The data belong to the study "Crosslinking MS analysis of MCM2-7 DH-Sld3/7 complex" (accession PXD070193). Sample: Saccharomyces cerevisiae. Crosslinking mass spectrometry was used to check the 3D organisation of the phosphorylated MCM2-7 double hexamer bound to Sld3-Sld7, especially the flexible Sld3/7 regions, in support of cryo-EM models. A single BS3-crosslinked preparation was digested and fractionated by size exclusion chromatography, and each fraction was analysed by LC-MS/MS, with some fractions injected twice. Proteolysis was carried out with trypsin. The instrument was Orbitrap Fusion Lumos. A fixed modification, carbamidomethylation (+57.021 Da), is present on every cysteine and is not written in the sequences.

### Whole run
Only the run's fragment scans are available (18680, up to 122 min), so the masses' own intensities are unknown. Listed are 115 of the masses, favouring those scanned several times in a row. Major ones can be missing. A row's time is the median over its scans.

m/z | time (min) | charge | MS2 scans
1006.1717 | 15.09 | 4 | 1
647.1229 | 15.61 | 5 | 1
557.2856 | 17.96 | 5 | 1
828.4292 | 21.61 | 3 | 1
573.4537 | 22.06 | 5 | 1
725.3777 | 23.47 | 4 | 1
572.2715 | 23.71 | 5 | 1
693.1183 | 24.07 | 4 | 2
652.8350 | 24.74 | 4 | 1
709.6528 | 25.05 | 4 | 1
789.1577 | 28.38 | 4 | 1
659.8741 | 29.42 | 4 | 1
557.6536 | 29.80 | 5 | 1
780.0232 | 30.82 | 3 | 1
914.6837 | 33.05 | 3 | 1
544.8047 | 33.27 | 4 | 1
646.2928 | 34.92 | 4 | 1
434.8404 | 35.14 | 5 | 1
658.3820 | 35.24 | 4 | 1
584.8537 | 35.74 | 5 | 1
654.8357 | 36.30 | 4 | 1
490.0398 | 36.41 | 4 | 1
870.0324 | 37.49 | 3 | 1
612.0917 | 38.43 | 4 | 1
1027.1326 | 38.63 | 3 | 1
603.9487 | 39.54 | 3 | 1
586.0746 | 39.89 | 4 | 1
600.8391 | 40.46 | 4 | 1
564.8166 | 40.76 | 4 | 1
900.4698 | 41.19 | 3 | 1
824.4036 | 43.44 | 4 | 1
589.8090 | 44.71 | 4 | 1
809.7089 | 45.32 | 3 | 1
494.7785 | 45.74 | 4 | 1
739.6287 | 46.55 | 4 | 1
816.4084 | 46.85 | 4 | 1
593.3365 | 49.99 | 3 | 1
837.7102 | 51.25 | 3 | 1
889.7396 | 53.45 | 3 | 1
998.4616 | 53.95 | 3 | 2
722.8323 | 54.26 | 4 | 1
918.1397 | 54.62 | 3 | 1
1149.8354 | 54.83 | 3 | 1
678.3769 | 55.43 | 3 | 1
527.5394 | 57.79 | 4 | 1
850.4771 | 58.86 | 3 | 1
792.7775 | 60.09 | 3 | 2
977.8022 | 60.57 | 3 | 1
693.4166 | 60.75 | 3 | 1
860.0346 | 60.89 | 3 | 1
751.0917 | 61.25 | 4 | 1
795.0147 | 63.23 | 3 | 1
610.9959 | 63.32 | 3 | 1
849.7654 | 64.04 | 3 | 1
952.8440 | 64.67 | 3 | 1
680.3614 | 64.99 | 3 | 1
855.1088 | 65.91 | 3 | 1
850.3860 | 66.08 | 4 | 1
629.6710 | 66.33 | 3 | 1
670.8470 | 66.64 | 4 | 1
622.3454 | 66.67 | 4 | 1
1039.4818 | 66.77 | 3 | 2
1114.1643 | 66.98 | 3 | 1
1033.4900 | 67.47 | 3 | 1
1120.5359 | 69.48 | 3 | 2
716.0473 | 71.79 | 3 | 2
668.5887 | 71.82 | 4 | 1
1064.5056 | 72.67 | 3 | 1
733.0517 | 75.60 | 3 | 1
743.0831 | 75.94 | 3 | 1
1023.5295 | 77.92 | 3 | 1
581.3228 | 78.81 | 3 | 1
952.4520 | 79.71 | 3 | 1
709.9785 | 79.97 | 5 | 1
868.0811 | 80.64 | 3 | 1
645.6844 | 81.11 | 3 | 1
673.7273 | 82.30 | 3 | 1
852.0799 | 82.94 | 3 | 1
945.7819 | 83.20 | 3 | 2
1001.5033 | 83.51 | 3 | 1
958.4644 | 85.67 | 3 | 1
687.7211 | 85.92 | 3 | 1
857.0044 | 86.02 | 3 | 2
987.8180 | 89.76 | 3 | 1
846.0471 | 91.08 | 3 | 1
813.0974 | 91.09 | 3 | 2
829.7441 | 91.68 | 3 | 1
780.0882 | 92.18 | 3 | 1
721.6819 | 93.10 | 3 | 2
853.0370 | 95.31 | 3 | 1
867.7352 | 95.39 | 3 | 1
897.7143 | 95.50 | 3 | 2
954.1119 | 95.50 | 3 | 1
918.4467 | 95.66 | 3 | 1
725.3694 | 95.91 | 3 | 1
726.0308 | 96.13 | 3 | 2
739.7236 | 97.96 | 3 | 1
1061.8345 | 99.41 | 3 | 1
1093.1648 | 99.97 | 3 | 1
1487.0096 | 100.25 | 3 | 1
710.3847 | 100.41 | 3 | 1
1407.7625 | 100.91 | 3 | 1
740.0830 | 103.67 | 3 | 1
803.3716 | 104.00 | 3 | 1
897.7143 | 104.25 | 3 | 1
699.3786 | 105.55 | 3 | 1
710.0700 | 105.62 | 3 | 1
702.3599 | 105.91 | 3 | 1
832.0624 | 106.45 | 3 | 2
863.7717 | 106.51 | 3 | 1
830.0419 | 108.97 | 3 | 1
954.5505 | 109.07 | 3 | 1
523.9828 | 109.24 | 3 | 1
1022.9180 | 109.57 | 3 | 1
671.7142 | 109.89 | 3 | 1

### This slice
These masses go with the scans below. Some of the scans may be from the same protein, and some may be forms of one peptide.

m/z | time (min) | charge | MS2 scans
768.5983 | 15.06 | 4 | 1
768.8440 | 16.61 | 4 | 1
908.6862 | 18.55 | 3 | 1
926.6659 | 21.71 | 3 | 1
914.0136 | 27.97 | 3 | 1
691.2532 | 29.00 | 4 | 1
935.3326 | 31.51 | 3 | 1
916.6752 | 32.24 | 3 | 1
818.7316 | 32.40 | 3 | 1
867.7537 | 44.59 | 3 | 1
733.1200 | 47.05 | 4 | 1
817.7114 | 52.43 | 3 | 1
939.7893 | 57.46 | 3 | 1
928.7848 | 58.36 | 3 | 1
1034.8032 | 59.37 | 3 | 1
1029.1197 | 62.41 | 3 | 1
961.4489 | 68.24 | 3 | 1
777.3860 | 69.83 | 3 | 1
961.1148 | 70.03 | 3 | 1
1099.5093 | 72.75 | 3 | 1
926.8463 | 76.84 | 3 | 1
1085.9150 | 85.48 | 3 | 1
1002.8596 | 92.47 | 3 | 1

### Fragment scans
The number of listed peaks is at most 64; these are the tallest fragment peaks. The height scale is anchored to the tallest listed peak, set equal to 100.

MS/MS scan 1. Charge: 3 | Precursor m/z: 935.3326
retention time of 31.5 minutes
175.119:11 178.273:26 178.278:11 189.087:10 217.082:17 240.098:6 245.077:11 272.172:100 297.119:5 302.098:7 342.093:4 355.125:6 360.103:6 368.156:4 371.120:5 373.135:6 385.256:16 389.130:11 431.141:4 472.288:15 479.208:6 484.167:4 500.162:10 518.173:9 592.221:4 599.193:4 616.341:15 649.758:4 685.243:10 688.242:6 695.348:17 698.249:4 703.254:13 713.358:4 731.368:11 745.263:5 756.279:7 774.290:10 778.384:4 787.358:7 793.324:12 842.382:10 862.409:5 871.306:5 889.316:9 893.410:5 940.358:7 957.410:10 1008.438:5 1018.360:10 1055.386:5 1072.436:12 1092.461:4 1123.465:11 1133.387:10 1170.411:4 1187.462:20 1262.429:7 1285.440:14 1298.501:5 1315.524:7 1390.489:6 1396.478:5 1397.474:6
Annotated peaks: 272.172 is y2 | 217.082 is b2 | 385.256 is y3 | 472.288 is y4 | 703.254 is b7 | 793.324 is y7-NH3 | 245.077 is internal DE | 175.119 is y1 | 389.130 is b4 | 500.162 is b5-H2O | 189.087 is a2 | 774.290 is b8 | 685.243 is b7-H2O | 1133.387 is b11 | 1018.360 is b10 | 889.316 is b9 | 518.173 is b5 | 756.279 is b8-H2O | 1262.429 is b12 | 302.098 is internal EGD | 355.125 is internal DEQ-H2O | 373.135 is internal DEQ | 360.103 is internal DED | 1390.489 is b13 | 371.120 is b4-H2O | 871.306 is b9-H2O | 431.141 is internal EGDE | 342.093 is internal DED-H2O
Peptide call: SEGDEGQADEDEQQDDDMNGS[+79.9663]SLPR
Probability: 0.85
From: DNA replication licensing factor MCM6 (MCM6, P53091)

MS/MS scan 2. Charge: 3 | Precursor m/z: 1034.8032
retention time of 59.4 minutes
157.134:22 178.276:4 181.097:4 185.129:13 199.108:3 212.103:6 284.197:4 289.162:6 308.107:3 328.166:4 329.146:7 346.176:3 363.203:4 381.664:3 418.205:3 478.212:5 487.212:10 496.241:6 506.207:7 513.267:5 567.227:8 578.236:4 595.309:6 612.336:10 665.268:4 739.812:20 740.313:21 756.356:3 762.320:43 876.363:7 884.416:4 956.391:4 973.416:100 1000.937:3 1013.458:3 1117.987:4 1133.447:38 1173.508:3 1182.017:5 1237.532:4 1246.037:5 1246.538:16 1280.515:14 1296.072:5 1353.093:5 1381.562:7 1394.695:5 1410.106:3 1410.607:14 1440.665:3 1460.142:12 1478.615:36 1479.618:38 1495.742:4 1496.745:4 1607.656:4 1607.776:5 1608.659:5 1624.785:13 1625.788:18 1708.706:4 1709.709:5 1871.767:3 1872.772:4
Annotated peaks: 973.416 is y8 | 762.320 is y6 | 1133.447 is y9 | 1479.618 is y12 13C | 1478.615 is y12 | 157.134 is a2 | 740.313 is y12 2+ 13C | 739.812 is y12 2+ | 1625.788 is b14 13C | 1280.515 is y10 | 185.129 is b2 | 1624.785 is b14 | 487.212 is y8 2+ | 612.336 is b6 | 567.227 is y9 2+ | 876.363 is y7 | 329.146 is internal VDN | 1381.562 is y11 | 506.207 is internal PTFC | 595.309 is b6-NH3 | 496.241 is b5-NH3 | 289.162 is y2 | 212.103 is internal PN | 513.267 is b5 | 1709.709 is y14 13C | 1394.695 is b12 | 1246.037 is y20 2+ | 1608.659 is y13 13C | 1872.772 is y15 13C | 328.166 is internal PTF-H2O | 578.236 is y4 | 956.391 is y8-NH3 | 1237.532 is y20-NH3 2+ | 1607.656 is y13 | 1708.706 is y14 | 363.203 is internal SFK | 1496.745 is b13 13C | 665.268 is y5 | 1495.742 is b13 | 181.097 is internal PT-H2O | 284.197 is b3 | 199.108 is internal PT | 381.664 is y6 2+ | 1871.767 is y15 | 1410.106 is y23 2+ | 308.107 is internal FC | 346.176 is internal PTF | 418.205 is y3
Peptide call: AIVDNVEQSFKYTEPTFCPNPSCENR
Probability: 0.99
From: DNA replication licensing factor MCM6 (MCM6, P53091)

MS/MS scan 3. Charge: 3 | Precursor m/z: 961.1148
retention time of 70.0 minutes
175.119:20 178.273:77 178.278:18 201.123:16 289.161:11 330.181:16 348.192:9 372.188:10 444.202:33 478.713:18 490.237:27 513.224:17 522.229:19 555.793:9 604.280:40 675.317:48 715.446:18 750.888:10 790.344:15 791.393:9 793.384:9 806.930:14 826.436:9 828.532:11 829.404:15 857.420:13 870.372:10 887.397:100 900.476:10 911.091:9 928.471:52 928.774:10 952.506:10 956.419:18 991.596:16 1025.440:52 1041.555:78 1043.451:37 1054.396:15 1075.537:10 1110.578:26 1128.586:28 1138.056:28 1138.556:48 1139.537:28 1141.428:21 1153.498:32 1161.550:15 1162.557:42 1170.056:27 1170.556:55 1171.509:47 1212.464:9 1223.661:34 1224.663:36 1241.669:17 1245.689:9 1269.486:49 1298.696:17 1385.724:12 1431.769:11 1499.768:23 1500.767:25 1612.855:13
Annotated peaks: 887.397 is y8 | 1041.555 is b9 | 928.471 is b8 | 1269.486 is y12 | 675.317 is y6 | 1171.509 is y12-H3PO4 | 604.280 is y5 | 1043.451 is y10-H3PO4 | 1224.663 is b11-H2O 13C | 1223.661 is b11-H2O | 444.202 is y8 2+ | 1139.537 is b22 2+ | 1128.586 is b10 | 490.237 is y4 | 1110.578 is b10-H2O | 1500.767 is b14 13C | 1499.768 is b14 | 1141.428 is y10 | 175.119 is y1 | 522.229 is y10-H3PO4 2+ | 478.713 is y9-H3PO4 2+ | 956.419 is y9-H3PO4 | 1298.696 is b12 | 1241.669 is b11 | 201.123 is b2 | 330.181 is b3-H2O | 1054.396 is y9 | 829.404 is b7 | 790.344 is y7 | 806.930 is b15 2+ | 1612.855 is b15 | 1385.724 is b13 | 289.161 is y2 | 870.372 is y8-NH3 | 372.188 is internal IGSN | 900.476 is a8 | 348.192 is b3 | 555.793 is b10-H2O 2+ | 826.436 is b16-H2O 2+ | 1212.464 is y11
Peptide call: ISFLACHVISIGSNIGASS[+79.9663]PDANSNNR
Probability: 0.99
From: DNA replication licensing factor MCM6 (MCM6, P53091)

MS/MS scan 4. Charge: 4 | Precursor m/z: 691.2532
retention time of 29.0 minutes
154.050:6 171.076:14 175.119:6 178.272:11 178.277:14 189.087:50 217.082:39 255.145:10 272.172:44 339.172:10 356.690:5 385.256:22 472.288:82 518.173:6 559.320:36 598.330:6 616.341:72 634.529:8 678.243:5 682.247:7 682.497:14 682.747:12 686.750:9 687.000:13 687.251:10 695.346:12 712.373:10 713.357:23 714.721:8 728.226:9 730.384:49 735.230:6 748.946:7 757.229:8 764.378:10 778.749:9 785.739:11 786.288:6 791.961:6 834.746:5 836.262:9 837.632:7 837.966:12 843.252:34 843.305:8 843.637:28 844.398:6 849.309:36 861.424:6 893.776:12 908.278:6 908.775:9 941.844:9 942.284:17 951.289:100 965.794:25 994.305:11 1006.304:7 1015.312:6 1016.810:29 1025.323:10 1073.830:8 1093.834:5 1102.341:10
Annotated peaks: 472.288 is y4 | 616.341 is y6 | 189.087 is a2 | 730.384 is y7 | 272.172 is y2 | 217.082 is b2 | 559.320 is y5 | 713.357 is y7-NH3 | 385.256 is y3 | 687.000 is precursor-NH3 4+ | 687.251 is precursor-NH3 4+ 13C | 255.145 is y2-NH3 | 712.373 is y7-H2O | 686.750 is precursor-H2O 4+ | 844.398 is y8-NH3 | 598.330 is y6-H2O | 861.424 is y8 | 518.173 is b5 | 175.119 is y1 | 356.690 is y7-H2O 2+
Peptide call: SEGDEGQADEDEQQDDDMNGSSLPR + a calcium ion in place of two protons (+37.947 Da) (site open)
Probability: 0.40
From: DNA replication licensing factor MCM6 (MCM6, P53091), if the peptide is right

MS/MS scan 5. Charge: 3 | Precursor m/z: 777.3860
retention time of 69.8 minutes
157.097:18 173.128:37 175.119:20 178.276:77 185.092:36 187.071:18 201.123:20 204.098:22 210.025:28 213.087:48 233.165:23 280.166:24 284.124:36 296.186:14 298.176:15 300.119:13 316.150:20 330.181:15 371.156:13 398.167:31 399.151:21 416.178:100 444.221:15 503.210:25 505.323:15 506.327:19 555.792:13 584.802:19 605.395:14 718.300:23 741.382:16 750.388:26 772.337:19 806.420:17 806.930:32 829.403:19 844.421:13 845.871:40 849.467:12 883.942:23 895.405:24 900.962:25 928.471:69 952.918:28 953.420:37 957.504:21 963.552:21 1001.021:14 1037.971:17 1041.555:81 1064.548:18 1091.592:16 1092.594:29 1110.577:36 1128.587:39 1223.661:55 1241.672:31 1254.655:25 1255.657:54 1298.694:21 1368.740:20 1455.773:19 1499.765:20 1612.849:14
Relative to scan 3, this peptide measures about 551.19 Da lighter. Shared peaks include that scan's b8, b9, b10, b11, b12, b14, b15 and b15 2+. Shifted by that mass: scan 3's y9 to 503.210 (y5 here), y12 to 718.300 (y8 here).
Annotated peaks: 416.178 is y4 | 1041.555 is b9 | 928.471 is b8 | 1223.661 is b11-H2O | 213.087 is internal PD | 1128.587 is b10 | 173.128 is a2 | 1110.577 is b10-H2O | 185.092 is internal SP | 284.124 is internal PDA | 806.930 is b15 2+ | 1241.672 is b11 | 398.167 is y4-H2O | 750.388 is b14 2+ | 503.210 is y5 | 718.300 is y8 | 204.098 is y2 | 399.151 is y4-NH3 | 1298.694 is b12 | 201.123 is b2 | 1499.765 is b14 | 829.403 is b7 | 157.097 is internal SP-CO | 187.071 is y2-NH3 | 741.382 is b14-H2O 2+ | 330.181 is b3-H2O | 1612.849 is b15 | 300.119 is internal SPD | 371.156 is internal SPDA | 555.792 is b10-H2O 2+
Peptide call: ISFLACHVISIGSNIGASSPDAN
Probability: 0.99
From: DNA replication licensing factor MCM6 (MCM6, P53091)

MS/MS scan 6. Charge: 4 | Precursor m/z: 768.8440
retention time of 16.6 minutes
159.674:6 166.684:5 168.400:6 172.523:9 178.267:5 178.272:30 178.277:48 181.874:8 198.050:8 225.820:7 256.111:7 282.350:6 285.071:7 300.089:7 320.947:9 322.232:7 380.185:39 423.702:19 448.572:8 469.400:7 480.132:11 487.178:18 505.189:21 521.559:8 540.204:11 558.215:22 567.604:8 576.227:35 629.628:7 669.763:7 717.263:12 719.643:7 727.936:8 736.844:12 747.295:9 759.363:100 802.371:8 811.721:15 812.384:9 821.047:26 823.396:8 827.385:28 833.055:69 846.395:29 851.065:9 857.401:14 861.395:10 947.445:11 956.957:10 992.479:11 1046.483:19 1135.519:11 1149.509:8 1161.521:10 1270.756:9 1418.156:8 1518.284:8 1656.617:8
Annotated peaks: 759.363 is y6 | 833.055 is y24 3+ | 380.185 is y6 2+ | 576.227 is b7 | 846.395 is y7 | 558.215 is b7-H2O | 505.189 is b6 | 423.702 is y7 2+ | 487.178 is b6-H2O | 947.445 is y8 | 1135.519 is y10 | 956.957 is y17 2+
Peptide call: DSGSSAAPGNGTSAM[+15.9949]ATR[+0.9840]SITTSTSPEQTER
Probability: 0.30
Could also be: DSGSSAAPGN[+0.9840]GTSAM[+15.9949]ATRSITTSTSPEQTER (0.10)
Same sequence; the site is what is uncertain.
From: DNA replication licensing factor MCM6 (MCM6, P53091), if the peptide is right

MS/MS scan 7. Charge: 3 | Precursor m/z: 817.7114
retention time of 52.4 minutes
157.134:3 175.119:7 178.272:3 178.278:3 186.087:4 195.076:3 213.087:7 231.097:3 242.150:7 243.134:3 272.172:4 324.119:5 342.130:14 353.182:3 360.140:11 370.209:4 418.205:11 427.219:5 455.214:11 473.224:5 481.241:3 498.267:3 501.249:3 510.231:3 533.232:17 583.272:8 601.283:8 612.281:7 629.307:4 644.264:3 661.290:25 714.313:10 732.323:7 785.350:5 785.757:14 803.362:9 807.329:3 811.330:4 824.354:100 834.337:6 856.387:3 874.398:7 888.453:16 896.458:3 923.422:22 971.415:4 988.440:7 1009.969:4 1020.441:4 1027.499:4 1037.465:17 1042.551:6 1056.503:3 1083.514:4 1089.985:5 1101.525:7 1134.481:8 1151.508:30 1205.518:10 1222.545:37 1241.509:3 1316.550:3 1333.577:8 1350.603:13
Annotated peaks: 824.354 is y6 | 1222.545 is y10 | 1151.508 is y9 | 661.290 is y5 | 923.422 is y7 | 533.232 is y4 | 1037.465 is y8 | 342.130 is b3-H2O | 1350.603 is y11 | 418.205 is y3 | 360.140 is b3 | 455.214 is b4-H2O | 1205.518 is y10-NH3 | 714.313 is b6-H2O | 803.362 is b7 | 1333.577 is y11-NH3 | 583.272 is b5-H2O | 1134.481 is y9-NH3 | 601.283 is b5 | 988.440 is b9 | 175.119 is y1 | 874.398 is b8 | 1101.525 is b10 | 242.150 is internal LQ | 732.323 is b6 | 213.087 is b2-H2O | 785.350 is b7-H2O | 473.224 is b4 | 370.209 is internal AANL | 1020.441 is y8-NH3 | 1083.514 is b10-H2O | 971.415 is b9-NH3 | 186.087 is internal AN | 231.097 is b2 | 856.387 is b8-H2O | 243.134 is internal EL | 807.329 is y6-NH3 | 644.264 is y5-NH3 | 510.231 is y8-H2O 2+
Peptide call: ETELQMAANLQANNVYQDNER
Probability: 0.99
From: DNA replication licensing factor MCM6 (MCM6, P53091)

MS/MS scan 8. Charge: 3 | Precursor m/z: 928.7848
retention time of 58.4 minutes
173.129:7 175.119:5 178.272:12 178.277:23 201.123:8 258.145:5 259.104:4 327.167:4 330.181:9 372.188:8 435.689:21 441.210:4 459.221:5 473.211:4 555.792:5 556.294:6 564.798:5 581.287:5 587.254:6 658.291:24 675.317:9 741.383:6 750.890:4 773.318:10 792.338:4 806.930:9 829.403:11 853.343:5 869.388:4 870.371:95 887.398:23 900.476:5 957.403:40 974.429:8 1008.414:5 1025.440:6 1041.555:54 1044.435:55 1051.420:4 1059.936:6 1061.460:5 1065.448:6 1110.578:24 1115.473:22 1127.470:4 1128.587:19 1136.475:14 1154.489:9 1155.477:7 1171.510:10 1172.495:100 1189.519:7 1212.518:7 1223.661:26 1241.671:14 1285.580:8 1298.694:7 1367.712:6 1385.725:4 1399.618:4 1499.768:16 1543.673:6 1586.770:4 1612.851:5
Annotated peaks: none made
Peptide call: no reliable match

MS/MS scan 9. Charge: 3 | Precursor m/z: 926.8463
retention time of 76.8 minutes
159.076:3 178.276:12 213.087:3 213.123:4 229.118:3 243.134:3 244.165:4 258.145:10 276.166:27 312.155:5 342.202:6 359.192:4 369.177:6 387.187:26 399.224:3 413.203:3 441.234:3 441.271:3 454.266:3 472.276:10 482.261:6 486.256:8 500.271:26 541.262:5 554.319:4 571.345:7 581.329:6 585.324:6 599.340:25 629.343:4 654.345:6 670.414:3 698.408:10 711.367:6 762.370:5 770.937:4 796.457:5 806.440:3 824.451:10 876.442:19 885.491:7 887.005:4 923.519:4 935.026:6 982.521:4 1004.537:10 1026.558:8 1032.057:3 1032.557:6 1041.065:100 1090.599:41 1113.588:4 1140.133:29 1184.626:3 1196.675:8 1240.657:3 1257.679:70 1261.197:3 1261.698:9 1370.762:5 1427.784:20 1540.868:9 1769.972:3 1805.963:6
Annotated peaks: 1041.065 is y20 2+ | 1257.679 is y12 | 1090.599 is y21 2+ | 1140.133 is y22 2+ | 276.166 is y2 | 387.187 is b4 | 500.271 is b5 | 599.340 is b6 | 1427.784 is y14 | 876.442 is y8 | 472.276 is a5 | 1004.537 is y9 | 698.408 is b7 | 258.145 is b3 | 1261.698 is y24 2+ 13C | 1540.868 is y15 | 1196.675 is y23 2+ | 486.256 is internal PSSTL | 885.491 is y17 2+ | 571.345 is a6 | 581.329 is b6-H2O | 482.261 is b5-H2O | 342.202 is internal VEI | 369.177 is b4-H2O | 935.026 is y18 2+ | 1032.557 is y20-NH3 2+ | 654.345 is internal PDVTQL | 312.155 is internal VPD | 541.262 is internal PDVTQ | 1370.762 is y13 | 629.343 is y12 2+ | 359.192 is a4 | 770.937 is y15 2+ | 1261.197 is y24 2+ | 441.271 is internal VEIV | 159.076 is b2 | 1240.657 is y12-NH3 | 229.118 is internal VE | 1769.972 is y17 | 243.134 is internal EI | 670.414 is a7 | 399.224 is internal GVEI | 413.203 is internal PDVT | 1032.057 is y20-H2O 2+ | 213.087 is internal PD
Peptide call: TGVEIVVPDVTQLGLPGVKPSSTLDTR
Probability: 0.99
From: DNA replication licensing factor MCM6 (MCM6, P53091)

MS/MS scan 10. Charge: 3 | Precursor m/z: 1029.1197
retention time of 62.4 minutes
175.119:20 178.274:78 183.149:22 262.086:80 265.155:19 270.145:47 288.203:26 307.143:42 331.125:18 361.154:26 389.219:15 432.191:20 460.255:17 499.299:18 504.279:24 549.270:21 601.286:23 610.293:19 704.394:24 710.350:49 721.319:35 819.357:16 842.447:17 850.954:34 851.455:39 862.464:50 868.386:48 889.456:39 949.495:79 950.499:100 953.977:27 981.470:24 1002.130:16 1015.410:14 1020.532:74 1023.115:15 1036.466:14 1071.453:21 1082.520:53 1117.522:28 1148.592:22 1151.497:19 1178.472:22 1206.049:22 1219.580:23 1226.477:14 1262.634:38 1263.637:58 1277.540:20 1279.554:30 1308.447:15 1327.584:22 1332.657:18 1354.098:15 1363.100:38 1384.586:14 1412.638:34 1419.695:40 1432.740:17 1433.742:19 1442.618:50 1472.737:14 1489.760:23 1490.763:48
Annotated peaks: 1442.618 is y11 | 1412.638 is b13-H2O | 1279.554 is y10 | 1117.522 is b10 | 601.286 is b5 | 265.155 is y2 | 1151.497 is y9 | 819.357 is b7 | 1036.466 is y8
Peptide call: ETELQM[+15.9949]AANLQANNVYQDNERDQEVF
Probability: 0.90
From: DNA replication licensing factor MCM6 (MCM6, P53091)

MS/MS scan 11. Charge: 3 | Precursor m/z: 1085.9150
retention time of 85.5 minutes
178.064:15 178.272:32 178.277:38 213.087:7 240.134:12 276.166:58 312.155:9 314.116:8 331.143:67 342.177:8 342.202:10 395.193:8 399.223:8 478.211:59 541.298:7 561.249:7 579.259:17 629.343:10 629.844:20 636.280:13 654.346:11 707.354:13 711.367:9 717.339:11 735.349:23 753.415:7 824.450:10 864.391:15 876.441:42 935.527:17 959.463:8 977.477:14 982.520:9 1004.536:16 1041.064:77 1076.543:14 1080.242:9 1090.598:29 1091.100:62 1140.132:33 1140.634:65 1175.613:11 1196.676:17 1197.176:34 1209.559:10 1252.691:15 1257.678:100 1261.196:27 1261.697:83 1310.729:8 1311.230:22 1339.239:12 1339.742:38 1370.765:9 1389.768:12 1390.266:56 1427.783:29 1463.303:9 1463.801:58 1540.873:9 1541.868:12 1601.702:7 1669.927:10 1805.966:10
Against scan 9, the neutral mass is about 477.21 Da heavier. The peaks in common include scan 9's y13, y14, y15, y20 2+, y21 2+, y22 2+, y23 2+ and y24 2+. Moved by the same mass: scan 9's b2 to 636.280 (b5 here), b3 to 735.349 (b6 here), b4 to 864.391 (b7 here), b5 to 977.477 (b8 here), b6 to 1076.543 (b9 here).
Annotated peaks: 1257.678 is y12 | 1041.064 is y20 2+ | 331.143 is b2 | 1140.634 is y22 2+ 13C | 1091.100 is y21 2+ 13C | 478.211 is b3 | 276.166 is y2 | 876.441 is y8 | 1197.176 is y23 2+ 13C | 1140.132 is y22 2+ | 1427.783 is y14 | 1090.598 is y21 2+ | 1261.196 is y24 2+ | 735.349 is b6 | 1311.230 is y25 2+ 13C | 579.259 is b4 | 1196.676 is y23 2+ | 1004.536 is y9 | 1252.691 is y24-NH3 2+ | 864.391 is b7 | 977.477 is b8 | 1076.543 is b9 | 636.280 is b5 | 707.354 is a6 | 1541.868 is y15 13C | 1389.768 is y27 2+ | 1339.239 is y26 2+ | 654.346 is internal PDVTQL | 717.339 is b6-H2O | 1175.613 is b10 | 629.343 is y12 2+ | 342.202 is internal VEI | 1463.303 is y28 2+ | 312.155 is internal VPD | 1540.873 is y15 | 1080.242 is precursor-NH3 3+ | 1370.765 is y13 | 314.116 is b2-NH3 | 399.223 is internal GVEI | 959.463 is b8-H2O | 1310.729 is y25 2+ | 213.087 is internal PD | 561.249 is b4-H2O
Peptide call: CK[+42.0106]FTGVEIVVPDVTQLGLPGVKPSSTLDTR
Probability: 0.70
Could also be: [+42.0106]-CKFTGVEIVVPDVTQLGLPGVKPSSTLDTR (0.20)
Same sequence; the site is what is uncertain.
From: DNA replication licensing factor MCM6 (MCM6, P53091)

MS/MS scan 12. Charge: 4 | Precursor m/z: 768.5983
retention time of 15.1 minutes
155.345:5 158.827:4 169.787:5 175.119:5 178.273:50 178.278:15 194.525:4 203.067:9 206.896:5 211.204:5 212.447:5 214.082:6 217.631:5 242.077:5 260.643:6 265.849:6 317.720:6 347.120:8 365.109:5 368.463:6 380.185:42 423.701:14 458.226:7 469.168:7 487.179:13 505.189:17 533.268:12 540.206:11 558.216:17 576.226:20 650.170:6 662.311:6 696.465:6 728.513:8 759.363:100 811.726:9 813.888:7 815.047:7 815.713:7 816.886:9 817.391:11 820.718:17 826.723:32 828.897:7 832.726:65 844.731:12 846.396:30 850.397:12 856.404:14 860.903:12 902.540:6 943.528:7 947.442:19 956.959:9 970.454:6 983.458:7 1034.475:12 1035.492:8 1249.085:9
Annotated peaks: 759.363 is y6 | 832.726 is y24 3+ | 380.185 is y6 2+ | 846.396 is y7 | 576.226 is b7 | 947.442 is y8 | 558.216 is b7-H2O | 505.189 is b6 | 423.701 is y7 2+ | 856.404 is y25 3+ | 487.179 is b6-H2O | 1034.475 is y9 | 533.268 is y4 | 203.067 is b2 | 1035.492 is y19 2+ | 347.120 is b4 | 983.458 is y18-NH3 2+ | 662.311 is y5 | 242.077 is b3-H2O | 175.119 is y1
Peptide call: DSGSSAAPGNGTSAM[+15.9949]ATRSITTSTSPEQTER
Probability: 0.90
From: DNA replication licensing factor MCM6 (MCM6, P53091)

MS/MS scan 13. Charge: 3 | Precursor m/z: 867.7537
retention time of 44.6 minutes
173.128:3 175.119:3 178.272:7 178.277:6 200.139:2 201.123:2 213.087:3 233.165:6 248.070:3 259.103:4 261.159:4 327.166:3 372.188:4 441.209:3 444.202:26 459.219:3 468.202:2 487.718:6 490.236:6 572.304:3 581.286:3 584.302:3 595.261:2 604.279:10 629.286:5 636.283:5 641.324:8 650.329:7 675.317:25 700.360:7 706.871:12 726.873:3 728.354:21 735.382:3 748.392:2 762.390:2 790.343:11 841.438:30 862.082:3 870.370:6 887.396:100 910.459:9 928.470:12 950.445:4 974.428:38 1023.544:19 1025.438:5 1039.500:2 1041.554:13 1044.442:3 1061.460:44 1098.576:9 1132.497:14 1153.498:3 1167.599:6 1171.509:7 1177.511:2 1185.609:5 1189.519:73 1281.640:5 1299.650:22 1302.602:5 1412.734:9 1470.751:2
Against scan 3, the neutral mass is about 280.08 Da lighter. The peaks in common include that scan's y1, y4, y5, y6, y7, y8 and y8 2+.
Annotated peaks: 887.396 is y8 | 1189.519 is y12 | 1061.460 is y10 | 974.428 is y9 | 841.438 is b7 | 444.202 is y8 2+ | 675.317 is y6 | 1299.650 is b12 | 728.354 is b6 | 1023.544 is b9-H2O | 1132.497 is y11 | 1041.554 is b9 | 706.871 is b13 2+ | 928.470 is b8 | 790.343 is y7 | 604.279 is y5 | 1412.734 is b13 | 910.459 is b8-H2O | 1098.576 is b10 | 641.324 is b12-H2O 2+ | 650.329 is b12 2+ | 1171.509 is y12-H2O | 700.360 is a6 | 233.165 is a2 | 490.236 is y4 | 1167.599 is b11-H2O | 487.718 is y9 2+ | 870.370 is y8-NH3 | 629.286 is b5 | 1281.640 is b12-H2O | 1185.609 is b11 | 1302.602 is y13 | 372.188 is internal IGSN | 261.159 is b2 | 259.103 is internal GSN | 735.382 is b14 2+ | 584.302 is b11-H2O 2+ | 173.128 is internal IS-CO | 862.082 is precursor-NH3 3+ | 726.873 is b14-NH3 2+ | 175.119 is y1 | 1044.442 is y10-NH3 | 213.087 is internal PD | 201.123 is internal IS | 468.202 is internal ACHV | 762.390 is b15-NH3 2+ | 595.261 is y12 2+
Peptide call: FLACHVISIGSNIGASSPDANSNNR
Probability: 0.99
From: DNA replication licensing factor MCM6 (MCM6, P53091)

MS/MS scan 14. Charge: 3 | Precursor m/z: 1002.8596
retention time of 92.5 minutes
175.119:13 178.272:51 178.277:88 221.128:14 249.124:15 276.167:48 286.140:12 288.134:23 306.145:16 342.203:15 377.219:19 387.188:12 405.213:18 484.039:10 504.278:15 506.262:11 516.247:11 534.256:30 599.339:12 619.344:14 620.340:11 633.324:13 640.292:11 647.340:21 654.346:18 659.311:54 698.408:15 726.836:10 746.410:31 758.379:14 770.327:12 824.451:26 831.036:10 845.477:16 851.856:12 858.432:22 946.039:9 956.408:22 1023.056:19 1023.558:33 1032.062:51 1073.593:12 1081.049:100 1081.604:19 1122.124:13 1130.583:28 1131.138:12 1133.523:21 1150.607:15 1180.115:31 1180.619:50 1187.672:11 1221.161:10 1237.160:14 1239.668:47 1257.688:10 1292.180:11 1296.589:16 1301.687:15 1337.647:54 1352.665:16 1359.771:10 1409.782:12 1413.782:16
Annotated peaks: 1081.049 is y20 2+ | 1337.647 is y12 | 1032.062 is y20-H3PO4 2+ | 1180.619 is y22 2+ 13C | 276.167 is y2 | 1239.668 is b12-H2O | 1180.115 is y22 2+ | 746.410 is b7 | 534.256 is b5 | 1130.583 is y21 2+ | 288.134 is b3-H2O | 956.408 is y8 | 858.432 is y8-H3PO4 | 647.340 is b6 | 1081.604 is y21-H3PO4 2+ | 377.219 is a4 | 405.213 is b4 | 654.346 is internal PDVTQL | 845.477 is b8 | 306.145 is b3 | 249.124 is b2 | 342.203 is internal VEI | 504.278 is y4 | 221.128 is a2 | 619.344 is a6 | 175.119 is y1 | 387.188 is internal TGVE | 1409.782 is y14-H3PO4 | 1131.138 is y22-H3PO4 2+ | 286.140 is internal GVE | 1292.180 is y24-H2O 2+ | 516.247 is b5-H2O | 506.262 is a5 | 620.340 is y12-H3PO4 2+ | 1187.672 is y23-H3PO4 2+
Peptide call: FTGVEIVVPDVTQLGLPGVKPSS[+79.9663]TLDTR selected as M+1
Probability: 0.40
Could also be: FTGVEIVVPDVTQLGLPGVKPS[+79.9663]STLDTR selected as M+1 (0.40); FTGVEIVVPDVTQLGLPGVKPSST[+79.9663]LDTR selected as M+1 (0.15)
Same sequence; the site is what is uncertain.
From: DNA replication licensing factor MCM6 (MCM6, P53091)

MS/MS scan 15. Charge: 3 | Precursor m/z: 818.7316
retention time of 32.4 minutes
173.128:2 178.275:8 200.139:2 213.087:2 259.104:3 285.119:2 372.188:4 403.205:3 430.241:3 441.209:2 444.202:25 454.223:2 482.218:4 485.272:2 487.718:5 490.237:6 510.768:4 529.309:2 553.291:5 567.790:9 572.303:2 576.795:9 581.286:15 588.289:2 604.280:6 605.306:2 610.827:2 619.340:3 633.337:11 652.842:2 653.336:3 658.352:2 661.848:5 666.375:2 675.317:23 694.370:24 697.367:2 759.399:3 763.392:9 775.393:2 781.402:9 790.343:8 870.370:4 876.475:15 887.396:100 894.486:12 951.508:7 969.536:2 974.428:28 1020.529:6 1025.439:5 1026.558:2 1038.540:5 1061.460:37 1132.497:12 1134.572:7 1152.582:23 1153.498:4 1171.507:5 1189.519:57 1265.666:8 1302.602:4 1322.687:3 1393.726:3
Compared with scan 13, the neutral mass is about 147.07 Da lighter. Recurring here: scan 13's y8, y8 2+, y9, y9 2+, y10, y11, y12 and y13. Shifted by that mass: that scan's b5 to 482.218 (b4 here), b6 to 581.286 (b5 here), b7 to 694.370 (b6 here), b8 to 781.402 (b7 here), b9 to 894.486 (b8 here).
Annotated peaks: 887.396 is y8 | 1189.519 is y12 | 1061.460 is y10 | 974.428 is y9 | 444.202 is y8 2+ | 694.370 is b6 | 675.317 is y6 | 1152.582 is b11 | 581.286 is b5 | 876.475 is b8-H2O | 894.486 is b8 | 1132.497 is y11 | 633.337 is b12 2+ | 781.402 is b7 | 576.795 is b11 2+ | 567.790 is b11-H2O 2+ | 763.392 is b7-H2O | 790.343 is y7 | 1265.666 is b12 | 1134.572 is b11-H2O | 951.508 is b9 | 1020.529 is b10-H2O | 490.237 is y4 | 604.280 is y5 | 487.718 is y9 2+ | 1038.540 is b10 | 661.848 is b13 2+ | 1171.507 is y12-H2O | 553.291 is a5 | 870.370 is y8-NH3 | 482.218 is b4 | 372.188 is internal IGSN | 1302.602 is y13 | 510.768 is b10-H2O 2+ | 653.336 is b13-NH3 2+ | 1322.687 is b13 | 259.104 is internal GSN | 1393.726 is b14 | 403.205 is y3 | 697.367 is b14 2+ | 652.842 is b13-H2O 2+ | 666.375 is a6 | 454.223 is a4 | 213.087 is internal PD | 775.393 is b16-H2O 2+
Peptide call: LACHVISIGSNIGASSPDANSNNR
Probability: 0.99
From: DNA replication licensing factor MCM6 (MCM6, P53091)

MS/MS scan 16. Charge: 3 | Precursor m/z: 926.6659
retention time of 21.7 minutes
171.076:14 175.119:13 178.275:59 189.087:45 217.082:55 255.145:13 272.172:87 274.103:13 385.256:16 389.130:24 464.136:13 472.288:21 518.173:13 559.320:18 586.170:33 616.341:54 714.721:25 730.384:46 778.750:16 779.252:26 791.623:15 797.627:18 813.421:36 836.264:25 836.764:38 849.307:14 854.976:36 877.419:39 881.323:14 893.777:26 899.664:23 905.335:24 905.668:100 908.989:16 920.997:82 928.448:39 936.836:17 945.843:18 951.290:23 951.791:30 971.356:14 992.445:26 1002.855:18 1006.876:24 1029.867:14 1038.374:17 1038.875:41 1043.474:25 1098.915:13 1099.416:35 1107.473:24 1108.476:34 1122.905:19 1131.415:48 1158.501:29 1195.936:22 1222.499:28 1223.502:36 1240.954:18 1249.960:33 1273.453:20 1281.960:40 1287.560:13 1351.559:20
Compared with scan 1, this peptide measures about 26.00 Da lighter. Shared peaks include scan 1's b2, b4, b5, y1, y2, y3 and y4.
Annotated peaks: 272.172 is y2 | 920.997 is precursor-NH3 3+ | 217.082 is b2 | 616.341 is y6 | 730.384 is y7 | 189.087 is a2 | 1038.875 is y18 2+ 13C | 928.448 is y9-CH4SO | 877.419 is y8 | 813.421 is y8-CH4SO | 1223.502 is y11 13C | 1158.501 is y11-CH4SO | 1222.499 is y11 | 992.445 is y9 | 1043.474 is y10-CH4SO | 1107.473 is y10 | 389.130 is b4 | 905.335 is precursor-CH4SO 3+ | 472.288 is y4 | 559.320 is y5 | 1002.855 is y17 2+ | 1038.374 is y18 2+ | 936.836 is y16-NH3 2+ | 385.256 is y3 | 1029.867 is y18-NH3 2+ | 518.173 is b5 | 175.119 is y1 | 274.103 is b3 | 255.145 is y2-NH3
Peptide call: SEGDEGQADEDEQQDDDM[+15.9949]NGSSLPR with a calcium ion in place of two protons (+37.947 Da); the site is not settled
Probability: 0.90
From: DNA replication licensing factor MCM6 (MCM6, P53091)

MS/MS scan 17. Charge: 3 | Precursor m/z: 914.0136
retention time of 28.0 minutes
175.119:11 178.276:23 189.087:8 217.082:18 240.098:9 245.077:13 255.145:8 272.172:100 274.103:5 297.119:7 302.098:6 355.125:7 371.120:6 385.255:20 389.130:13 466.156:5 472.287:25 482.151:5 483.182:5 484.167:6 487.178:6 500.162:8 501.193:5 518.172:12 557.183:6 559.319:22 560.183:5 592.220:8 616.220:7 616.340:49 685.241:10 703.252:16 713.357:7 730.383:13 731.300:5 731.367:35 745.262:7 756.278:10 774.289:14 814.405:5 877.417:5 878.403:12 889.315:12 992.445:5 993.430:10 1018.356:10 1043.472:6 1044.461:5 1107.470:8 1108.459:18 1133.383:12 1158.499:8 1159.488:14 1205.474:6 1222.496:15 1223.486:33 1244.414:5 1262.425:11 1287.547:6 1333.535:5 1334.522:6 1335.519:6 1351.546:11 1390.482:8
Compared with scan 16, this peptide measures about 37.96 Da lighter. The peaks in common include scan 16's y4, y5, y6, y7, y8, y9, y10 and y11.
Annotated peaks: 272.172 is y2 | 616.340 is y6 | 472.287 is y4 | 559.319 is y5 | 385.255 is y3 | 217.082 is b2 | 703.252 is b7 | 1222.496 is y11 | 774.289 is b8 | 389.130 is b4 | 730.383 is y7 | 245.077 is internal DE | 1133.383 is b11 | 518.172 is b5 | 889.315 is b9 | 1262.425 is b12 | 175.119 is y1 | 756.278 is b8-H2O | 685.241 is b7-H2O | 1018.356 is b10 | 1158.499 is y11-CH4SO | 189.087 is a2 | 1390.482 is b13 | 500.162 is b5-H2O | 255.145 is y2-NH3 | 1107.470 is y10 | 713.357 is y7-NH3 | 487.178 is internal QQDD | 302.098 is internal EGD | 557.183 is b6-H2O | 371.120 is b4-H2O | 1043.472 is y10-CH4SO | 1205.474 is y11-NH3 | 992.445 is y9 | 877.417 is y8 | 731.300 is y13-NH3 2+ | 1244.414 is b12-H2O | 501.193 is internal DEQQ | 1333.535 is y12-NH3 | 274.103 is b3
Peptide call: SEGDEGQADEDEQQDDDM[+15.9949]NGSSLPR
Probability: 0.99
From: DNA replication licensing factor MCM6 (MCM6, P53091)

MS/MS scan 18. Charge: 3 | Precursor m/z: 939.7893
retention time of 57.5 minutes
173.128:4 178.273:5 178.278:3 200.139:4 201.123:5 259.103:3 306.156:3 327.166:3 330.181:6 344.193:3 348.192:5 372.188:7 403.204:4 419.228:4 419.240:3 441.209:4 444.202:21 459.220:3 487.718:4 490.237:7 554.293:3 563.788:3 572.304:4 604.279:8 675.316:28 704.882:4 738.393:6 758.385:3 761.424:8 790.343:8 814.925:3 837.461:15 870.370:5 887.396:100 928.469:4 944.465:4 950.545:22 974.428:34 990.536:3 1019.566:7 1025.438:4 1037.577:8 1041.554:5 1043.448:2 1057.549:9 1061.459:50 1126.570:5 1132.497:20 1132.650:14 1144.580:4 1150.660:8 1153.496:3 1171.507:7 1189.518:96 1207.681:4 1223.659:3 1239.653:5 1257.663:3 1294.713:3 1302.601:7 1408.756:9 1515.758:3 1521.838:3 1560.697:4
Compared with scan 3, this peptide measures about 63.98 Da lighter. Shared peaks include scan 3's b2, b3, y4, y5, y6, y7, y8 and y8 2+.
Annotated peaks: 887.396 is y8 | 1189.518 is y12 | 1061.459 is y10 | 974.428 is y9 | 675.316 is y6 | 444.202 is y8 2+ | 1132.497 is y11 | 1057.549 is b9 | 604.279 is y5 | 790.343 is y7 | 372.188 is internal IGSN | 490.237 is y4 | 1302.601 is y13 | 1171.507 is y12-H2O | 330.181 is b3-H2O | 870.370 is y8-NH3 | 1239.653 is b11-H2O | 348.192 is b3 | 201.123 is b2 | 1126.570 is b10-H2O | 1560.697 is y16 | 944.465 is b8 | 1144.580 is b10 | 419.228 is internal SFLA | 487.718 is y9 2+ | 173.128 is a2 | 403.204 is y3 | 563.788 is b10-H2O 2+ | 814.925 is b15 2+ | 758.385 is b14 2+ | 259.103 is internal GSN | 1515.758 is b14 | 1257.663 is b11 | 1043.448 is y10-H2O
Peptide call: ISFLACH[+15.9949]VISIGSNIGASSPDANSNNR
Probability: 0.65
From: DNA replication licensing factor MCM6 (MCM6, P53091), if the peptide is right

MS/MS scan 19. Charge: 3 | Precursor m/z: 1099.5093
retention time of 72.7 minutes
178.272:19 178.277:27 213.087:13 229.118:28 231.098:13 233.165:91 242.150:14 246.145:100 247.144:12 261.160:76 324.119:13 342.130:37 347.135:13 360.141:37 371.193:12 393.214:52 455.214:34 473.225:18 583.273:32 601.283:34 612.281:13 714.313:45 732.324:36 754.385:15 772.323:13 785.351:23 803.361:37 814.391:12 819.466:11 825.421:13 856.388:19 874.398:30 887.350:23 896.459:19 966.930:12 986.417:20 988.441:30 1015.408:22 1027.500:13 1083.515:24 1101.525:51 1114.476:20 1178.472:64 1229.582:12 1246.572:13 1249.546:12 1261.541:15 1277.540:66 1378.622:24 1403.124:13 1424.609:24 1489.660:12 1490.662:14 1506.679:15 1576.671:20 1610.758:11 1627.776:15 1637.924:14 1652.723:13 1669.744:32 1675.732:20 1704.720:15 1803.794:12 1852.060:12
Against scan 7, the neutral mass is about 845.39 Da heavier. The peaks in common include scan 7's b3, b4, b5, b6, b7, b8, b9 and b10. Shifted by that mass: scan 7's y4 to 1378.622 (y11 here), y5 to 1506.679 (y12 here), y6 to 1669.744 (y13 here).
Annotated peaks: 246.145 is y2 | 233.165 is internal FL-CO | 261.160 is internal FL | 393.214 is y3 | 1101.525 is b10 | 714.313 is b6-H2O | 342.130 is b3-H2O | 803.361 is b7 | 360.141 is b3 | 732.324 is b6 | 455.214 is b4-H2O | 601.283 is b5 | 583.273 is b5-H2O | 1669.744 is y13 | 874.398 is b8 | 988.441 is b9 | 229.118 is y2-NH3 | 1378.622 is y11 | 1083.515 is b10-H2O | 785.351 is b7-H2O | 856.388 is b8-H2O | 473.225 is b4 | 1627.776 is b15 | 1506.679 is y12 | 1490.662 is y12-NH3 13C | 242.150 is internal LQ | 231.098 is b2 | 213.087 is b2-H2O | 1652.723 is y13-NH3 | 1246.572 is y10-NH3 | 1403.124 is b24 2+ | 1229.582 is b11 | 1489.660 is y12-NH3 | 247.144 is internal VF | 371.193 is internal ELQ | 1610.758 is b15-NH3
Peptide call: ETELQMAANLQANNVYQDNERDQEVFLN
Probability: 0.99
From: DNA replication licensing factor MCM6 (MCM6, P53091)

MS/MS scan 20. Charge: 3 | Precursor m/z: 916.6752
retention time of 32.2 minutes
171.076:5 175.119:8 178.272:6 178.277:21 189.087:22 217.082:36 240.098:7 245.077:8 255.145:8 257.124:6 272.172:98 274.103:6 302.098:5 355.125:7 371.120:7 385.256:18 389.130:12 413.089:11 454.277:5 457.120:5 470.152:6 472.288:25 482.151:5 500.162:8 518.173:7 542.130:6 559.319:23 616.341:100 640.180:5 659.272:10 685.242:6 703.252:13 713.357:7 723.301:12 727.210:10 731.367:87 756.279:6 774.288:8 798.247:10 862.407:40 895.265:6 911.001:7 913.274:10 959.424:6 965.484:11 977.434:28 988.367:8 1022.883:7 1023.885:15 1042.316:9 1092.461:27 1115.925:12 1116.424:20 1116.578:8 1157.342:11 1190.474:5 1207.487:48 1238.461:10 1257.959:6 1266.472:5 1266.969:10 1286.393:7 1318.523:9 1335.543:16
Against scan 17, this peptide measures about 7.98 Da heavier. The peaks in common include that scan's b7, b8, y1, y2, y3, y4, y5 and y6.
Annotated peaks: 616.341 is y6 | 272.172 is y2 | 217.082 is b2 | 472.288 is y4 | 559.319 is y5 | 189.087 is a2 | 1116.424 is y20 2+ 13C | 385.256 is y3 | 703.252 is b7 | 389.130 is b4 | 1115.925 is y20 2+ | 723.301 is y13-NH3 2+ | 1157.342 is b11 | 913.274 is b9 | 659.272 is y12-NH3 2+ | 1266.969 is y23 2+ 13C | 1042.316 is b10 | 255.145 is y2-NH3 | 245.077 is internal DE | 175.119 is y1 | 774.288 is b8 | 500.162 is b5-H2O | 1286.393 is b12 | 371.120 is b4-H2O | 518.173 is b5 | 713.357 is y7-NH3 | 911.001 is precursor-NH3 3+ | 685.242 is b7-H2O | 274.103 is b3 | 756.279 is b8-H2O | 959.424 is y9-NH3 | 257.124 is internal QQ | 1257.959 is y23-NH3 2+ | 895.265 is b9-H2O | 1266.472 is y23 2+ | 454.277 is y4-H2O | 302.098 is internal EGD
Peptide call: SEGDEGQADEDEQQDDDMNGSSLPR, carrying an aluminium ion in place of three protons (+23.958 Da) at an undetermined site
Probability: 0.90
From: DNA replication licensing factor MCM6 (MCM6, P53091)

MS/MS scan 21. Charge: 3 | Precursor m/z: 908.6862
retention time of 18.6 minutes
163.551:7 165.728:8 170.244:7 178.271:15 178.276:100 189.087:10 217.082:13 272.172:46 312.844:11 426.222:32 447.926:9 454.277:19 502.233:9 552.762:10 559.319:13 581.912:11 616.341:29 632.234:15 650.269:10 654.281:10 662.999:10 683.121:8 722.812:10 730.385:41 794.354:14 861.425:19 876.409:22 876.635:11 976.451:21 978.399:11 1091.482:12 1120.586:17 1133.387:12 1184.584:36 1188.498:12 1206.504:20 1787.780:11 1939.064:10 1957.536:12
Compared with scan 17, this peptide measures about 15.98 Da lighter. Shared peaks include scan 17's b2, b11, y2, y5, y6 and y7. Moved by the same mass: scan 17's y8 to 861.425, y9 to 976.451, y10 to 1091.482, y11 to 1206.504.
Annotated peaks: 272.172 is y2 | 730.385 is y7 | 616.341 is y6 | 976.451 is y9 | 1206.504 is y11 | 861.425 is y8 | 454.277 is y4-H2O | 559.319 is y5 | 217.082 is b2 | 1091.482 is y10 | 1188.498 is y11-H2O | 1133.387 is b11 | 189.087 is a2 | 722.812 is y13-H2O 2+
Peptide call: SEGDEGQADEDEQQDDDMNGSSLPR
Probability: 0.90
From: DNA replication licensing factor MCM6 (MCM6, P53091)

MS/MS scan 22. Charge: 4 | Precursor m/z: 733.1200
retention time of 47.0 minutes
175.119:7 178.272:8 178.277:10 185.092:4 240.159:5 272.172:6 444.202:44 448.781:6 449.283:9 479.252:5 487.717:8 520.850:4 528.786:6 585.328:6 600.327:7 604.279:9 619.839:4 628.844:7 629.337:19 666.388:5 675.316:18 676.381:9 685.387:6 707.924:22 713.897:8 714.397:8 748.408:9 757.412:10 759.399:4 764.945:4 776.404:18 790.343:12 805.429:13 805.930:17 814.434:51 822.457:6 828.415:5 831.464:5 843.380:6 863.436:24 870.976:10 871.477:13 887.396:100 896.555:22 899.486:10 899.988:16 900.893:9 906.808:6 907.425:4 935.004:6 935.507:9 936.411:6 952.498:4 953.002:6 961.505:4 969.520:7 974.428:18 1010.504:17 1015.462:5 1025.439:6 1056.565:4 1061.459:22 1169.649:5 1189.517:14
Compared with scan 13, the neutral mass is about 328.21 Da heavier. The peaks in common include scan 13's y6, y7, y8, y8 2+, y9, y9 2+, y10 and y12. Moved by the same mass, divided by the ion's charge: scan 13's b6 to 1056.565 (b9 here), b7 to 1169.649 (b10 here), b12 2+ to 814.434 (b15 2+ here), b13 2+ to 870.976 (b16 2+ here), b14 2+ to 899.486 (b17 2+ here).
Annotated peaks: 887.396 is y8 | 814.434 is b15 2+ | 444.202 is y8 2+ | 1061.459 is y10 | 675.316 is y6 | 974.428 is y9 | 805.930 is b15-H2O 2+ 13C | 899.988 is b17 2+ 13C | 1189.517 is y12 | 871.477 is b16 2+ 13C | 805.429 is b15-H2O 2+ | 790.343 is y7 | 899.486 is b17 2+ | 757.412 is b14 2+ | 870.976 is b16 2+ | 676.381 is b12-H2O 2+ | 604.279 is y5 | 748.408 is b14-H2O 2+ | 935.507 is b18 2+ 13C | 487.717 is y9 2+ | 714.397 is b13 2+ 13C | 713.897 is b13 2+ | 628.844 is b11 2+ | 175.119 is y1 | 969.520 is b19-H2O 2+ | 528.786 is b9 2+ | 585.328 is b10 2+ | 685.387 is b12 2+ | 935.004 is b18 2+ | 479.252 is b8 2+ | 1169.649 is b10 | 619.839 is b11-H2O 2+ | 1056.565 is b9 | 185.092 is internal SP
Peptide call: KISFLACHVISIGSNIGASSPDANSNNR
Probability: 0.99
From: DNA replication licensing factor MCM6 (MCM6, P53091)

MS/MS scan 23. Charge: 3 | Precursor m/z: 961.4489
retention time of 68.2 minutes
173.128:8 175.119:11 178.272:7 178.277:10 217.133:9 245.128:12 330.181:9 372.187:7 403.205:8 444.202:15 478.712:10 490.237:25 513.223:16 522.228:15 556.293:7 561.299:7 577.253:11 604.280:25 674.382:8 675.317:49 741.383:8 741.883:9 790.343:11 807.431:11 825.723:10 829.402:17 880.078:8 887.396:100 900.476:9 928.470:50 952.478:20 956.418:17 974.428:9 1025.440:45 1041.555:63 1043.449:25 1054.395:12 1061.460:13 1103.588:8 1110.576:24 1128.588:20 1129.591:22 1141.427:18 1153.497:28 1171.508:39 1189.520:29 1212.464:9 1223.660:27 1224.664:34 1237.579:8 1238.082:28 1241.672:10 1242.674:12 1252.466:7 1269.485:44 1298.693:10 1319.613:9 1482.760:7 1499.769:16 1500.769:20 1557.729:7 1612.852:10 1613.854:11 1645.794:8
Annotated peaks: 887.396 is y8 | 1041.555 is b9 | 928.470 is b8 | 675.317 is y6 | 1269.485 is y12 | 1171.508 is y12-H3PO4 | 1224.664 is b11-H2O 13C | 1223.660 is b11-H2O | 1043.449 is y10-H3PO4 | 490.237 is y4 | 604.280 is y5 | 1110.576 is b10-H2O | 1129.591 is b10 13C | 1500.769 is b14 13C | 1128.588 is b10 | 1141.427 is y10 | 829.402 is b7 | 956.418 is y9-H3PO4 | 1499.769 is b14 | 444.202 is y8 2+ | 522.228 is y10-H3PO4 2+ | 1054.395 is y9 | 1242.674 is b11 13C | 790.343 is y7 | 1613.854 is b15 13C | 175.119 is y1 | 478.712 is y9-H3PO4 2+ | 1241.672 is b11 | 1612.852 is b15 | 1298.693 is b12 | 900.476 is a8 | 330.181 is b3-H2O | 741.883 is b14-H2O 2+ 13C | 1212.464 is y11 | 403.205 is y3 | 173.128 is a2 | 741.383 is b14-H2O 2+ | 372.187 is internal IGSN | 1252.466 is y12-NH3
Peptide call: ISFLACHVISIGSNIGASS[+79.9663]PDANSNNR selected as M+1
Probability: 0.98
From: DNA replication licensing factor MCM6 (MCM6, P53091)

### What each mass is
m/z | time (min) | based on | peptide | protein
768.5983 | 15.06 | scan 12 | DSGSSAAPGNGTSAM[+15.9949]ATRSITTSTSPEQTER | MCM6
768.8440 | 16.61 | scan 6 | DSGSSAAPGNGTSAM[+15.9949]ATR[+0.9840]SITTSTSPEQTER (only a guess) | MCM6, if the peptide is right
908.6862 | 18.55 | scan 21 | SEGDEGQADEDEQQDDDMNGSSLPR | MCM6
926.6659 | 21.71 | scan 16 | SEGDEGQADEDEQQDDDM[+15.9949]NGSSLPR and a calcium ion in place of two protons (+37.947 Da), position not fixed by the fragments | MCM6
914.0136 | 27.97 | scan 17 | SEGDEGQADEDEQQDDDM[+15.9949]NGSSLPR | MCM6
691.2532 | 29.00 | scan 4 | SEGDEGQADEDEQQDDDMNGSSLPR, carrying a calcium ion in place of two protons (+37.947 Da) at an undetermined site (only a guess) | MCM6, if the peptide is right
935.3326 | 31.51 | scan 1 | SEGDEGQADEDEQQDDDMNGS[+79.9663]SLPR | MCM6
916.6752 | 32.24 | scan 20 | SEGDEGQADEDEQQDDDMNGSSLPR with an aluminium ion in place of three protons (+23.958 Da); the site is not settled | MCM6
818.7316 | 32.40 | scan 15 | LACHVISIGSNIGASSPDANSNNR | MCM6
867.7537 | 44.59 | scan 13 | FLACHVISIGSNIGASSPDANSNNR | MCM6
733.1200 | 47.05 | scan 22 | KISFLACHVISIGSNIGASSPDANSNNR | MCM6
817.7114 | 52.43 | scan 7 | ETELQMAANLQANNVYQDNER | MCM6
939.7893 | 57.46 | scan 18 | ISFLACH[+15.9949]VISIGSNIGASSPDANSNNR (uncertain) | MCM6, if the peptide is right
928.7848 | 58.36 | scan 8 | no label | -
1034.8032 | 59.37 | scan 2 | AIVDNVEQSFKYTEPTFCPNPSCENR | MCM6
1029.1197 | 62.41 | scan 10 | ETELQM[+15.9949]AANLQANNVYQDNERDQEVF | MCM6
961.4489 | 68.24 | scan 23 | ISFLACHVISIGSNIGASS[+79.9663]PDANSNNR selected as M+1 | MCM6
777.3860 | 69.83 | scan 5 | ISFLACHVISIGSNIGASSPDAN | MCM6
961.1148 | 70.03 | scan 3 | ISFLACHVISIGSNIGASS[+79.9663]PDANSNNR | MCM6
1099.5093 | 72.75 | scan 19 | ETELQMAANLQANNVYQDNERDQEVFLN | MCM6
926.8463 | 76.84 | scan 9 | TGVEIVVPDVTQLGLPGVKPSSTLDTR | MCM6
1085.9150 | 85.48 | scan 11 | CK[+42.0106]FTGVEIVVPDVTQLGLPGVKPSSTLDTR (site uncertain) | MCM6
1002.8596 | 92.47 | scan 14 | FTGVEIVVPDVTQLGLPGVKPSS[+79.9663]TLDTR selected as M+1 (site uncertain) | MCM6

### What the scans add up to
- Scans 1, 2, 3, 5, 7, 9, 10, 11, 12, 13, 14, 15, 16, 17, 19, 20, 21, 22 and 23: 14 peptides of DNA replication licensing factor MCM6 (MCM6, P53091). These scans cover residues 206-261, 316-341, 395-424 and 451-506 of its 1017 residues. Scans 4, 6 and 18 may belong here too.